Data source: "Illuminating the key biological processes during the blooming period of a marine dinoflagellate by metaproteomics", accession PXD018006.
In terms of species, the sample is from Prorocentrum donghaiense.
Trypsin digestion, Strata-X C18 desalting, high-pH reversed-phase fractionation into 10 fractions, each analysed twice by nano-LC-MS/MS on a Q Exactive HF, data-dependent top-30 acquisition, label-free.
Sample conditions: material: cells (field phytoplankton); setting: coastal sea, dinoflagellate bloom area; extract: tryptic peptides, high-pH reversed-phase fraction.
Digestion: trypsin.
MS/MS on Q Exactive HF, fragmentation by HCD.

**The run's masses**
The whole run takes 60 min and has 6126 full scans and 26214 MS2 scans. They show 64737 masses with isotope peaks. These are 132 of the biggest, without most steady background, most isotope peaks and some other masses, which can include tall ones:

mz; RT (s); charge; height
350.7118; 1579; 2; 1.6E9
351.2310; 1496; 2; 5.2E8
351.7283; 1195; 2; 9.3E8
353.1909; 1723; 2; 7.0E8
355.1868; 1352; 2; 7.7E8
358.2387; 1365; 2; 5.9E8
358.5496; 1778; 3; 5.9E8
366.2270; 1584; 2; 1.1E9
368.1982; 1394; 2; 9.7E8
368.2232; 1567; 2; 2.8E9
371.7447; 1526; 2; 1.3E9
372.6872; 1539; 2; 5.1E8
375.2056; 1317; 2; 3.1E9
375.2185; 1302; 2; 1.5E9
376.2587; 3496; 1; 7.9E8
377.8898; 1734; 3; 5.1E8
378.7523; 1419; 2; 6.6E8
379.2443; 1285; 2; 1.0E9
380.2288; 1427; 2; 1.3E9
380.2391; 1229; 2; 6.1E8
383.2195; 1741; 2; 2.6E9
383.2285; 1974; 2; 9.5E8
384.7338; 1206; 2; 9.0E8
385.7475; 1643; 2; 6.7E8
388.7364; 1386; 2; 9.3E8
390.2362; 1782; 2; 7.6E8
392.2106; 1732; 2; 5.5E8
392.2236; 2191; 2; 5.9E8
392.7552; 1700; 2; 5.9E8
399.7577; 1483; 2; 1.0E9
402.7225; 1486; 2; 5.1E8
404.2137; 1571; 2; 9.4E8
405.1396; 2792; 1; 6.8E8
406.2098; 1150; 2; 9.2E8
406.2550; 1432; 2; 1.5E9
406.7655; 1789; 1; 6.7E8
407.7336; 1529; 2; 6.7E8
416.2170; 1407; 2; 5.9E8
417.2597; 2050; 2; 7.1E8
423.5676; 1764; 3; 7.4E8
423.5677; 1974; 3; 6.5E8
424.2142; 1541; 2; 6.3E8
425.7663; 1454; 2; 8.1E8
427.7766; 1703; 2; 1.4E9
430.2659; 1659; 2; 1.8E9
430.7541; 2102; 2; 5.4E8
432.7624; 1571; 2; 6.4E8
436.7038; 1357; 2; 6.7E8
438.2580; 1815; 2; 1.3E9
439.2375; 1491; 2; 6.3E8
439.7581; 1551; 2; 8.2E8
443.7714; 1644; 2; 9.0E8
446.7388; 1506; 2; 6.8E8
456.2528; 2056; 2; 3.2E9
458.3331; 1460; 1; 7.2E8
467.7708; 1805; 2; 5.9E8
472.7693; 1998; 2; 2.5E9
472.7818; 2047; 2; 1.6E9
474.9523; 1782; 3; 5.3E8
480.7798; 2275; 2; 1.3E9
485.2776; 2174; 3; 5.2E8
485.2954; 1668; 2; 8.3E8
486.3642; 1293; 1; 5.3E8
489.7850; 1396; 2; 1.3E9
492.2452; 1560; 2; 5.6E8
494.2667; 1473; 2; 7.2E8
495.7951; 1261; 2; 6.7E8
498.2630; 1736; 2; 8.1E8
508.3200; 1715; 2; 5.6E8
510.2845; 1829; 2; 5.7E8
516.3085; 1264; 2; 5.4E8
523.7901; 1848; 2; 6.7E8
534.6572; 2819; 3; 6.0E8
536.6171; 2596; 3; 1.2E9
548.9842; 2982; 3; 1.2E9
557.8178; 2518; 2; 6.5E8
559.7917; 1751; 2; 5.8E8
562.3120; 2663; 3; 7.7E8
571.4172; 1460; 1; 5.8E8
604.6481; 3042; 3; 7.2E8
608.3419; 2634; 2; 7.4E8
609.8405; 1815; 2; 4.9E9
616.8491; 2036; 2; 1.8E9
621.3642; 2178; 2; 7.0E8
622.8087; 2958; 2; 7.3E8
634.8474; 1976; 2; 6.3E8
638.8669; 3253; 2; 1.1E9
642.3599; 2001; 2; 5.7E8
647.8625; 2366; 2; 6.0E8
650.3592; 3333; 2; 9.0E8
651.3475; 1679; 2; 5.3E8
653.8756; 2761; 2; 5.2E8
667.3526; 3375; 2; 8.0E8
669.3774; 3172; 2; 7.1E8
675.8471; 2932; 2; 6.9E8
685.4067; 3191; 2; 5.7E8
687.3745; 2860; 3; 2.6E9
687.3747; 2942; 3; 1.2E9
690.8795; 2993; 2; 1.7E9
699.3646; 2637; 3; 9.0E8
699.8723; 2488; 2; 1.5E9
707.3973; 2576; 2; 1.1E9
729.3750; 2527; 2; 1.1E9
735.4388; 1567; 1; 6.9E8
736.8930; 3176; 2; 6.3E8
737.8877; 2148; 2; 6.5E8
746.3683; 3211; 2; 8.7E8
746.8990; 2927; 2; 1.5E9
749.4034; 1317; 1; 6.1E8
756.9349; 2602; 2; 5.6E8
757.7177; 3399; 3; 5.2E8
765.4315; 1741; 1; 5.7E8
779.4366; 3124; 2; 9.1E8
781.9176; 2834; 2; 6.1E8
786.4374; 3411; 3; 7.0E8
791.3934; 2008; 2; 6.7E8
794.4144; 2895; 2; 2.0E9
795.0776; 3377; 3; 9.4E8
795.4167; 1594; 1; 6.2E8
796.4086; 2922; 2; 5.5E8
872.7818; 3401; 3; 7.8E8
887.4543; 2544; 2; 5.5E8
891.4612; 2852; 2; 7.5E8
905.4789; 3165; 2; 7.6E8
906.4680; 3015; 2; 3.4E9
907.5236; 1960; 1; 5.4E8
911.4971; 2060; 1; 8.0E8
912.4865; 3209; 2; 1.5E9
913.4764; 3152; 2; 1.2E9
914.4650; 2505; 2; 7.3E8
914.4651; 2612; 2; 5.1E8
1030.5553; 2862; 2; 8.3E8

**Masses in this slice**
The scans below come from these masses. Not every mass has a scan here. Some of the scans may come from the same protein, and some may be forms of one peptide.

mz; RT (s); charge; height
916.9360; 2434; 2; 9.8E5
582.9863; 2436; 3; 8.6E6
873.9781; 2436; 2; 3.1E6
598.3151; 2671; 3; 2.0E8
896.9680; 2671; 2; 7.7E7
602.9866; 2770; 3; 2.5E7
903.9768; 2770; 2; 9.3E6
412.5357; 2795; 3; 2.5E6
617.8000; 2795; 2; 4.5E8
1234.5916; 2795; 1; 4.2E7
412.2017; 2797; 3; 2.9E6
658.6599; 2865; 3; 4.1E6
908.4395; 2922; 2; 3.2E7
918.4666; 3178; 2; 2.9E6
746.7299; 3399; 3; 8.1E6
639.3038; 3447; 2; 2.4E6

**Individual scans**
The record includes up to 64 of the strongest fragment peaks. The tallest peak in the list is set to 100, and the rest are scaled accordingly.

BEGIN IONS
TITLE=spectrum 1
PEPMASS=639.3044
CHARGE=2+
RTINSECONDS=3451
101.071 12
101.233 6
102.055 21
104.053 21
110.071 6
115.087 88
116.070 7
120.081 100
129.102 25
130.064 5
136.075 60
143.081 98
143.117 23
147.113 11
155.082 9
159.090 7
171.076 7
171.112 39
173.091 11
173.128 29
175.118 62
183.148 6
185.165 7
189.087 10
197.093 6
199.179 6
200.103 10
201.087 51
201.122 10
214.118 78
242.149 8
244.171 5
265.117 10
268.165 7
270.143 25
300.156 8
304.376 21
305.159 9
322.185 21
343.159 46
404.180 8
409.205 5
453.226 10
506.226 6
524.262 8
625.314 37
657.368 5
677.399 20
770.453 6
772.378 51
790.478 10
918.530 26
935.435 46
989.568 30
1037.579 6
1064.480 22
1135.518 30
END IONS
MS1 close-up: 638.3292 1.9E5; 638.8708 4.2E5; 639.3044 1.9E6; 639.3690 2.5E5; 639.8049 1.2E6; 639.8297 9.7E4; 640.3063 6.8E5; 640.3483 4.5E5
Suggested sequence: (carb)-VAEYFTAMFR (good, 90%)
Annotated peaks:
| m/z | ion |
|---|---|
| 102.055 | imm(E) |
| 104.053 | imm(M) |
| 115.087 | a1 |
| 120.081 | imm(F) |
| 136.075 | imm(Y) |
| 143.081 | b1 |
| 155.082 | int TA-H2O |
| 173.091 | int TA |
| 175.118 | y1 |
| 201.087 | int AE |
| 214.118 | b2 |
| 305.159 | y2-NH3 |
| 322.185 | y2 |
| 343.159 | b3 |
| 453.226 | y3 |
| 506.226 | b4 |
| 524.262 | y4 |
| 625.314 | y5 |
| 772.378 | y6 |
| 935.435 | y7 |
| 1064.480 | y8 |
| 1135.518 | y9 |

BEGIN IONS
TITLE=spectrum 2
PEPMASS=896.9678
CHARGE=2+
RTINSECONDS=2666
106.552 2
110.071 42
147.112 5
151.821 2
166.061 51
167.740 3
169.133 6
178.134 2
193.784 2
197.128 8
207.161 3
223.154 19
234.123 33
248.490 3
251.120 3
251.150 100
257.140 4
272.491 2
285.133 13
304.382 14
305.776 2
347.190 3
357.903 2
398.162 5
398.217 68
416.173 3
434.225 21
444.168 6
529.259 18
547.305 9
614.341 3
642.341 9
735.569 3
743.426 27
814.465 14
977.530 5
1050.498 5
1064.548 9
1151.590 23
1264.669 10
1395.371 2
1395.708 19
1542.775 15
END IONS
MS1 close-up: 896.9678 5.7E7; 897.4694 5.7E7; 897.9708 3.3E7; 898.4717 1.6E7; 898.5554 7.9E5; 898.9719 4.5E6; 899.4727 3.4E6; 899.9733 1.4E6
Suggested sequence: IHFMLSSYAPVISAEK (firm, 99%)
Annotated peaks:
| m/z | ion |
|---|---|
| 110.071 | imm(H) |
| 147.112 | y1 |
| 169.133 | int PV-CO |
| 197.128 | int PV |
| 223.154 | a2 |
| 251.150 | b2 |
| 257.140 | int HF-CO |
| 285.133 | int HF |
| 347.190 | y3 |
| 398.217 | b3 |
| 416.173 | int HFM |
| 434.225 | y4 |
| 529.259 | b4 |
| 547.305 | y5 |
| 614.341 | a5 |
| 642.341 | b5 |
| 743.426 | y7 |
| 814.465 | y8 |
| 977.530 | y9 |
| 1050.498 | b9 |
| 1064.548 | y10 |
| 1151.590 | y11 |
| 1264.669 | y12 |
| 1395.708 | y13 |
| 1542.775 | y14 |

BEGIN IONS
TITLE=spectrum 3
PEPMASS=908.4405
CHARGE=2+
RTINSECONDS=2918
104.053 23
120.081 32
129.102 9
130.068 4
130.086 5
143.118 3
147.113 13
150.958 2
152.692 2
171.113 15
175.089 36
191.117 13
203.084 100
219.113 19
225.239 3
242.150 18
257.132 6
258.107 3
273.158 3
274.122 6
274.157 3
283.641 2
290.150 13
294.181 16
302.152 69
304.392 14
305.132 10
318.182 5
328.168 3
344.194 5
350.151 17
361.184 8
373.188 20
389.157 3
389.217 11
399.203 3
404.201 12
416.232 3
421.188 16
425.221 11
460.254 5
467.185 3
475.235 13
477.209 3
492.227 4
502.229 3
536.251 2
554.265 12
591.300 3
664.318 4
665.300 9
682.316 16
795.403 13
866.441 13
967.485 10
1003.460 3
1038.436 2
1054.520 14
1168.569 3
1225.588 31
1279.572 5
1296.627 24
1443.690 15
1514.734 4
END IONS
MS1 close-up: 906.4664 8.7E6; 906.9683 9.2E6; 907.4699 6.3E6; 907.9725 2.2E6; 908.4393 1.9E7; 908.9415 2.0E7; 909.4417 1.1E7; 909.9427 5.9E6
Suggested sequence: MAVAFAGNSTAIQEMFK (firm, 99%)
Annotated peaks:
| m/z | ion |
|---|---|
| 104.053 | imm(M) |
| 120.081 | imm(F) |
| 129.102 | y1-H2O |
| 130.086 | y1-NH3 |
| 143.118 | int AV-CO |
| 147.113 | y1 |
| 171.113 | int AV |
| 175.089 | a2 |
| 191.117 | int AF-CO |
| 203.084 | b2 |
| 219.113 | int AF |
| 242.150 | int IQ |
| 258.107 | int QE |
| 274.157 | a3 |
| 290.150 | int AFA |
| 294.181 | y2 |
| 302.152 | b3 |
| 318.182 | int VAF |
| 373.188 | b4 |
| 389.217 | int AVAF |
| 425.221 | y3 |
| 475.235 | y8-H2O 2+ |
| 502.229 | int IQEM |
| 536.251 | y4-H2O |
| 554.265 | y4 |
| 591.300 | b6 |
| 664.318 | y5-H2O |
| 665.300 | y5-NH3 |
| 682.316 | y5 |
| 795.403 | y6 |
| 866.441 | y7 |
| 967.485 | y8 |
| 1003.460 | b11-H2O |
| 1054.520 | y9 |
| 1168.569 | y10 |
| 1225.588 | y11 |
| 1296.627 | y12 |
| 1443.690 | y13 |
| 1514.734 | y14 |

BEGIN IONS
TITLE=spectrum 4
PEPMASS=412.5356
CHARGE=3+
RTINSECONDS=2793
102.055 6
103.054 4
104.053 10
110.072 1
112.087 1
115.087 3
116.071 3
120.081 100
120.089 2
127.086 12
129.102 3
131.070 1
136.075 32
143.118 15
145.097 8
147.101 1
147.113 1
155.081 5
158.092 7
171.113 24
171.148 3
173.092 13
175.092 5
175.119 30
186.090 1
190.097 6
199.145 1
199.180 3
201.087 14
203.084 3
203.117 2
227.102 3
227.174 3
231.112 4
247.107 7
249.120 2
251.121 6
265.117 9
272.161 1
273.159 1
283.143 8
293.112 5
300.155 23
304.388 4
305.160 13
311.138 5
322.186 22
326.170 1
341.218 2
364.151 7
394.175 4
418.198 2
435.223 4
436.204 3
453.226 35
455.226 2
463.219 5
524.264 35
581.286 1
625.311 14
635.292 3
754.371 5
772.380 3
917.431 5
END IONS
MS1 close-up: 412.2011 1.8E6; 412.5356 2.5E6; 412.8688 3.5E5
Suggested sequence: VAEYFTAMFR selected as M+1 (firm, 99%)
Annotated peaks:
| m/z | ion |
|---|---|
| 102.055 | imm(E) |
| 104.053 | imm(M) |
| 112.087 | imm(R-NH3) |
| 120.081 | imm(F) |
| 136.075 | imm(Y) |
| 143.118 | a2 |
| 145.097 | int TA-CO |
| 155.081 | int TA-H2O |
| 158.092 | y1-NH3 |
| 171.113 | b2 |
| 173.092 | int TA |
| 175.092 | int AM-CO |
| 175.119 | y1 |
| 201.087 | int AE |
| 203.084 | int AM |
| 265.117 | int EY-CO |
| 272.161 | a3 |
| 283.143 | int YF-CO |
| 293.112 | int EY |
| 300.155 | b3 |
| 305.160 | y2-NH3 |
| 311.138 | int YF |
| 322.186 | y2 |
| 364.151 | int AEY |
| 435.223 | a4 |
| 436.204 | y3-NH3 |
| 453.226 | y3 |
| 463.219 | b4 |
| 524.264 | y4 |
| 625.311 | y5 |
| 754.371 | y6-H2O |
| 772.380 | y6 |
| 917.431 | y7-H2O |

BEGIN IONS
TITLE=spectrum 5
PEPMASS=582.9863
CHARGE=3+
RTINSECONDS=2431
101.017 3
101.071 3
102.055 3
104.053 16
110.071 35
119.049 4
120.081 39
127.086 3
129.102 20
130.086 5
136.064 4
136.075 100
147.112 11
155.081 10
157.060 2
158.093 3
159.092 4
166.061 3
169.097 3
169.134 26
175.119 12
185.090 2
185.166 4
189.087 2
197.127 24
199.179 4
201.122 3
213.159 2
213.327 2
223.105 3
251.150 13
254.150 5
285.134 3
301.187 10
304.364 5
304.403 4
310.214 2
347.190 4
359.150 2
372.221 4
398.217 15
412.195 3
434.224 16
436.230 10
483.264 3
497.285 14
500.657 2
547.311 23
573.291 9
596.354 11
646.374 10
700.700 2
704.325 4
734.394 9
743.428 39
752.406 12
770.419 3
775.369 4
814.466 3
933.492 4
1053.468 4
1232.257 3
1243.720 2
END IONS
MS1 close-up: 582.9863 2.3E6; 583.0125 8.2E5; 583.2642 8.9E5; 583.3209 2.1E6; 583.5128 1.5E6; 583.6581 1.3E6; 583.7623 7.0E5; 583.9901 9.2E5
Suggested sequence: VHFVLSSYAPVISAEK (firm, 99%)
Annotated peaks:
| m/z | ion |
|---|---|
| 102.055 | imm(E) |
| 110.071 | imm(H) |
| 120.081 | imm(F) |
| 129.102 | y1-H2O |
| 130.086 | y1-NH3 |
| 136.075 | imm(Y) |
| 147.112 | y1 |
| 169.097 | int AP |
| 169.134 | int PV-CO |
| 185.166 | int VL-CO |
| 197.127 | int PV |
| 201.122 | int LS |
| 213.159 | int VL |
| 285.134 | int HF |
| 310.214 | int PVI |
| 347.190 | y3 |
| 372.221 | y7 2+ |
| 434.224 | y4 |
| 483.264 | b4 |
| 497.285 | int HFVL |
| 547.311 | y5 |
| 596.354 | b5 |
| 646.374 | y6 |
| 743.428 | y7 |
| 752.406 | b7-H2O |
| 770.419 | b7 |
| 814.466 | y8 |
| 933.492 | b8 |

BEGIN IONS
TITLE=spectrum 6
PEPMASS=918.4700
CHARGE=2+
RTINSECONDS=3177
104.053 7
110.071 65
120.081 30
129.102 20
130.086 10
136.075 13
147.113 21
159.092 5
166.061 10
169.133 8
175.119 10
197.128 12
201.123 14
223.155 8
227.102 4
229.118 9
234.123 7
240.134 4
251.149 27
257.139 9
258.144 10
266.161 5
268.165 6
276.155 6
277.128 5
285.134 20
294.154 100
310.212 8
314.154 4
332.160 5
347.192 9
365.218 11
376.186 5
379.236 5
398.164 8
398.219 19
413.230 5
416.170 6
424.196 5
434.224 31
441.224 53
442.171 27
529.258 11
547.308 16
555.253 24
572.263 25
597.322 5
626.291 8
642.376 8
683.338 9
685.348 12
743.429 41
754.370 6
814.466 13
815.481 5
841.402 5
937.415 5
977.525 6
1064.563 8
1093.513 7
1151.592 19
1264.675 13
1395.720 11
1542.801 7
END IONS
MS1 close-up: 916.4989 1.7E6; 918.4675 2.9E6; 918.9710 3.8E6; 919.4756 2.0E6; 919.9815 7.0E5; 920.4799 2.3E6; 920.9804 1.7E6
Compared with scan 2, the neutral mass is about 43.00 Da heavier. The peaks in common include scan 2's y5, y7, y8, y9, y10, y11, y12 and y13. Shifted by that mass: that scan's b2 to 294.154, b3 to 441.224, b4 to 572.263, b5 to 685.348, b9 to 1093.513.
Suggested sequence: (carb)-IHFMLSSYAPVISAEK (good, 90%)
Annotated peaks:
| m/z | ion |
|---|---|
| 104.053 | imm(M) |
| 110.071 | imm(H) |
| 120.081 | imm(F) |
| 129.102 | a1 |
| 130.086 | y1-NH3 |
| 136.075 | imm(Y) |
| 147.113 | y1 |
| 169.133 | int PV-CO |
| 197.128 | int PV |
| 201.123 | int LS |
| 257.139 | int HF-CO |
| 258.144 | y2-H2O |
| 266.161 | a2 |
| 268.165 | int APV |
| 276.155 | y2 |
| 285.134 | int HF |
| 294.154 | b2 |
| 310.212 | int PVI |
| 314.154 | int MLS-H2O |
| 332.160 | int MLS |
| 347.192 | y3 |
| 413.230 | a3 |
| 434.224 | y4 |
| 441.224 | b3 |
| 529.258 | int HFML |
| 547.308 | y5 |
| 572.263 | b4 |
| 597.322 | int PVISAE |
| 685.348 | b5 |
| 743.429 | y7 |
| 754.370 | b6-H2O |
| 814.466 | y8 |
| 841.402 | b7-H2O |
| 977.525 | y9 |
| 1064.563 | y10 |
| 1093.513 | b9 |
| 1151.592 | y11 |
| 1264.675 | y12 |
| 1395.720 | y13 |

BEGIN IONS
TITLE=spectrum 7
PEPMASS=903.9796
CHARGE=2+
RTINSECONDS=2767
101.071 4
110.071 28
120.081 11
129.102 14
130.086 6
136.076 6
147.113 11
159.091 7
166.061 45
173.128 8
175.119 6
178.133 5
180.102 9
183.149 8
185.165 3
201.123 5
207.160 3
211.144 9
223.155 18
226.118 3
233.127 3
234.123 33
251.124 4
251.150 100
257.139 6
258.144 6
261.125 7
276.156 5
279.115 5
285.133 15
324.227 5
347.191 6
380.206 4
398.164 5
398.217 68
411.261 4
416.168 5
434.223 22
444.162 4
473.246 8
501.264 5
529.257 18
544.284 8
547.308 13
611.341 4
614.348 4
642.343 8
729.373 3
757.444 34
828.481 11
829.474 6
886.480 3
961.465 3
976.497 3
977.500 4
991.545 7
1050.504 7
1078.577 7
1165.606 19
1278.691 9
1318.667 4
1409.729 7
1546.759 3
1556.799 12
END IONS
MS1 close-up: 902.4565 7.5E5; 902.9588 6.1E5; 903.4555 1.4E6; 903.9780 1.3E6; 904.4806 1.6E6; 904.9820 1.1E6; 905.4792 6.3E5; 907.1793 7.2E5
Suggested sequence: no peptide assigned

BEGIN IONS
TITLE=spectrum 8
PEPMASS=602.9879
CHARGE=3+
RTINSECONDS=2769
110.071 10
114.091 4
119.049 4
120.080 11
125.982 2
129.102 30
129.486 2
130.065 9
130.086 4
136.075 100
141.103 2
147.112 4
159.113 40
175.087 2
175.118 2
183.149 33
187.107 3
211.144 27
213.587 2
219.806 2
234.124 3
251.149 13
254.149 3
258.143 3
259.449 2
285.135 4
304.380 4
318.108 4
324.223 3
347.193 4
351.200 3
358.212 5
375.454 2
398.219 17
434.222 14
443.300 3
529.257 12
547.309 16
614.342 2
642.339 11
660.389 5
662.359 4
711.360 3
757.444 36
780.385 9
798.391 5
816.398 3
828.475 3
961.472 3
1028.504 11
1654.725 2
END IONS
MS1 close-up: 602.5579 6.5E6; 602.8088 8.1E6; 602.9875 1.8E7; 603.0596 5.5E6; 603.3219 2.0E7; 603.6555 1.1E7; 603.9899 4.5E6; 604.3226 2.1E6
Suggested sequence: unidentified

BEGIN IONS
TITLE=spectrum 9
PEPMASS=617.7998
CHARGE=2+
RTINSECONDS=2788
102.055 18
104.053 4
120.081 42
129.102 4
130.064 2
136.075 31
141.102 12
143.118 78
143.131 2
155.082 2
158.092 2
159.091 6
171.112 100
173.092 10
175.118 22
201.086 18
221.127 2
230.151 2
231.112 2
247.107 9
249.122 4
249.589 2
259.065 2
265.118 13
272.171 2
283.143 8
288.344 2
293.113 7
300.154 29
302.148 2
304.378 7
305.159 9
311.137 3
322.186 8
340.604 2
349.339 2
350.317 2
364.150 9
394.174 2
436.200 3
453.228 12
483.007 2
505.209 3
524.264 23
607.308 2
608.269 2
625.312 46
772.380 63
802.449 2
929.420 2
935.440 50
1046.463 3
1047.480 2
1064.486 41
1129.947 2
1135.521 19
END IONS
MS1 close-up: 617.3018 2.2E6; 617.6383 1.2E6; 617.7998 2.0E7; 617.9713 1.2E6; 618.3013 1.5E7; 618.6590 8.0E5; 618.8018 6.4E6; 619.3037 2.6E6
Compared with scan 1, this peptide measures about 43.01 Da lighter. Shared peaks include scan 1's y2, y3, y4, y5, y6, y7, y8 and y9. Shifted by that mass: that scan's b2 to 171.112, b3 to 300.154.
Suggested sequence: VAEYFTAMFR (firm, 99%)
Annotated peaks:
| m/z | ion |
|---|---|
| 102.055 | imm(E) |
| 104.053 | imm(M) |
| 120.081 | imm(F) |
| 136.075 | imm(Y) |
| 143.118 | a2 |
| 155.082 | int TA-H2O |
| 158.092 | y1-NH3 |
| 171.112 | b2 |
| 173.092 | int TA |
| 175.118 | y1 |
| 201.086 | int AE |
| 221.127 | int FT-CO |
| 231.112 | int FT-H2O |
| 249.122 | int FT |
| 265.118 | int EY-CO |
| 283.143 | int YF-CO |
| 293.113 | int EY |
| 300.154 | b3 |
| 305.159 | y2-NH3 |
| 311.137 | int YF |
| 322.186 | y2 |
| 364.150 | int AEY |
| 436.200 | y3-NH3 |
| 453.228 | y3 |
| 524.264 | y4 |
| 625.312 | y5 |
| 772.380 | y6 |
| 935.440 | y7 |
| 1064.486 | y8 |
| 1135.521 | y9 |

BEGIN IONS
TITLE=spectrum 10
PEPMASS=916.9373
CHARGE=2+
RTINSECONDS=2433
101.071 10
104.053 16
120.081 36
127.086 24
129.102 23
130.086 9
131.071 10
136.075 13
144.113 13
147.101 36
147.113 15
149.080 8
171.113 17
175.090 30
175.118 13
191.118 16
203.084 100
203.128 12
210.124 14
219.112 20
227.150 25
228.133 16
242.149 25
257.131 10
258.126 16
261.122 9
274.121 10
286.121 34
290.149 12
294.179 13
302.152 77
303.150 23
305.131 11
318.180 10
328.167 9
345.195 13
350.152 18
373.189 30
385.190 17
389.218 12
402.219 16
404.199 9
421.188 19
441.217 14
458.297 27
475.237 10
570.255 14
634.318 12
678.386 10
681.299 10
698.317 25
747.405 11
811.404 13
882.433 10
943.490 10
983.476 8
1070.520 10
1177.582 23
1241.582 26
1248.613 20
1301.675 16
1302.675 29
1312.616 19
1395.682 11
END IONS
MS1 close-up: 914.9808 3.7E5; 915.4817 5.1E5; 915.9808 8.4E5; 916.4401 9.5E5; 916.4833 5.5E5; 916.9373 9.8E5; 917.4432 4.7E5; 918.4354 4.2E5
Suggested sequence: MAVAFAGNSTAIQEM(ox)FK selected as M+1 (firm, 99%)
Annotated peaks:
| m/z | ion |
|---|---|
| 101.071 | imm(Q) |
| 104.053 | imm(M) |
| 120.081 | imm(F) |
| 129.102 | y1-H2O |
| 130.086 | y1-NH3 |
| 147.113 | y1 |
| 175.090 | a2 |
| 203.084 | b2 |
| 242.149 | int AVA |
| 290.149 | int AFA |
| 294.179 | y2 |
| 302.152 | b3 |
| 318.180 | int VAF |
| 345.195 | a4 |
| 373.189 | b4 |
| 389.218 | int AVAF |
| 441.217 | y3 |
| 570.255 | y4 |
| 634.318 | y5-CH4SO |
| 681.299 | y5-NH3 |
| 698.317 | y5 |
| 747.405 | y6-CH4SO |
| 811.404 | y6 |
| 882.433 | y7 |
| 983.476 | y8 |
| 1070.520 | y9 |
| 1177.582 | y11-CH4SO |
| 1241.582 | y11 |
| 1248.613 | y12-CH4SO |
| 1312.616 | y12 |
| 1395.682 | y13-CH4SO |

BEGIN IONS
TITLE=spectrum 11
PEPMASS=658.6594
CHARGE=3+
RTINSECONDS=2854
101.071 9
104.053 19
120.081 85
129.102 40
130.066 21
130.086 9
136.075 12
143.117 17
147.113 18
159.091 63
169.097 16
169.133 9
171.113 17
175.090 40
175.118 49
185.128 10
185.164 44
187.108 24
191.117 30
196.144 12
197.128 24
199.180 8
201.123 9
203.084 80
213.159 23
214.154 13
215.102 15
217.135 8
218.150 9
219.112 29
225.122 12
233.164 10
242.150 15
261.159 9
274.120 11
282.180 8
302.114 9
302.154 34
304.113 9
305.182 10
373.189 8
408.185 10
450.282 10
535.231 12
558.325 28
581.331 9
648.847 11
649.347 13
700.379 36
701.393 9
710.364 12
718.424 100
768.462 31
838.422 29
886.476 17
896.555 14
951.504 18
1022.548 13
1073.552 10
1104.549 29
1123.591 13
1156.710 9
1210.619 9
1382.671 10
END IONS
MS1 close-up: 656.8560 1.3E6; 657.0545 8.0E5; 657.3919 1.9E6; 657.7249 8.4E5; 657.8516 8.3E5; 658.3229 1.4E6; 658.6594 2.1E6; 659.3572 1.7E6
Suggested sequence: MAVAFAGN(deam)STAIQEMFKR selected as M+1 (good, 90%)
Annotated peaks:
| m/z | ion |
|---|---|
| 101.071 | imm(Q) |
| 104.053 | imm(M) |
| 120.081 | imm(F) |
| 175.090 | a2 |
| 175.118 | y1 |
| 203.084 | b2 |
| 242.150 | int AVA |
| 302.154 | b3 |
| 304.113 | int N(deam)ST |
| 373.189 | b4 |
| 450.282 | y3 |
| 710.364 | y5 |
| 838.422 | y6 |
| 951.504 | y7 |
| 1022.548 | y8 |
| 1123.591 | y9 |
| 1210.619 | y10 |
| 1382.671 | y12 |

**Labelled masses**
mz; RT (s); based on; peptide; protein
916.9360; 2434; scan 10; MAVAFAGNSTAIQEM(ox)FK selected as M+1; Tubulin alpha chain (A0ABN9QL57)
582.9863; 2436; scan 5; VHFVLSSYAPVISAEK; a variant or close relative of Tubulin alpha chain (A0ABN9QL57)
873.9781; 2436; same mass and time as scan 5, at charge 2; VHFVLSSYAPVISAEK; a variant or close relative of Tubulin alpha chain (A0ABN9QL57)
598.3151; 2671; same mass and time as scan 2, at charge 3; IHFMLSSYAPVISAEK; Tubulin alpha chain (A0ABN9QL57)
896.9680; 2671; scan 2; IHFMLSSYAPVISAEK; Tubulin alpha chain (A0ABN9QL57)
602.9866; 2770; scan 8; unassigned; -
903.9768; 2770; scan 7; unassigned; -
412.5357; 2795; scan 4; VAEYFTAMFR selected as M+1; Tubulin alpha chain (A0ABN9QL57)
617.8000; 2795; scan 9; VAEYFTAMFR; Tubulin alpha chain (A0ABN9QL57)
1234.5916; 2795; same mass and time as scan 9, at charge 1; VAEYFTAMFR; Tubulin alpha chain (A0ABN9QL57)
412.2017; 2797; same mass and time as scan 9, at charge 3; VAEYFTAMFR; Tubulin alpha chain (A0ABN9QL57)
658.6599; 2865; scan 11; MAVAFAGN(deam)STAIQEMFKR selected as M+1; Tubulin alpha chain (A0ABN9QL57)
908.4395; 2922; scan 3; MAVAFAGNSTAIQEMFK; Tubulin alpha chain (A0ABN9QL57)
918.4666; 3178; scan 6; (carb)-IHFMLSSYAPVISAEK; Tubulin alpha chain (A0ABN9QL57)
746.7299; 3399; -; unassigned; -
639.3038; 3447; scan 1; (carb)-VAEYFTAMFR; Tubulin alpha chain (A0ABN9QL57)

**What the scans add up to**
- Scans 1, 2, 3, 4, 5, 6, 9, 10 and 11: 5 peptides of Tubulin alpha chain (PCOR1329_LOCUS12374, A0ABN9QL57, Prorocentrum cordatum) or of its close relatives.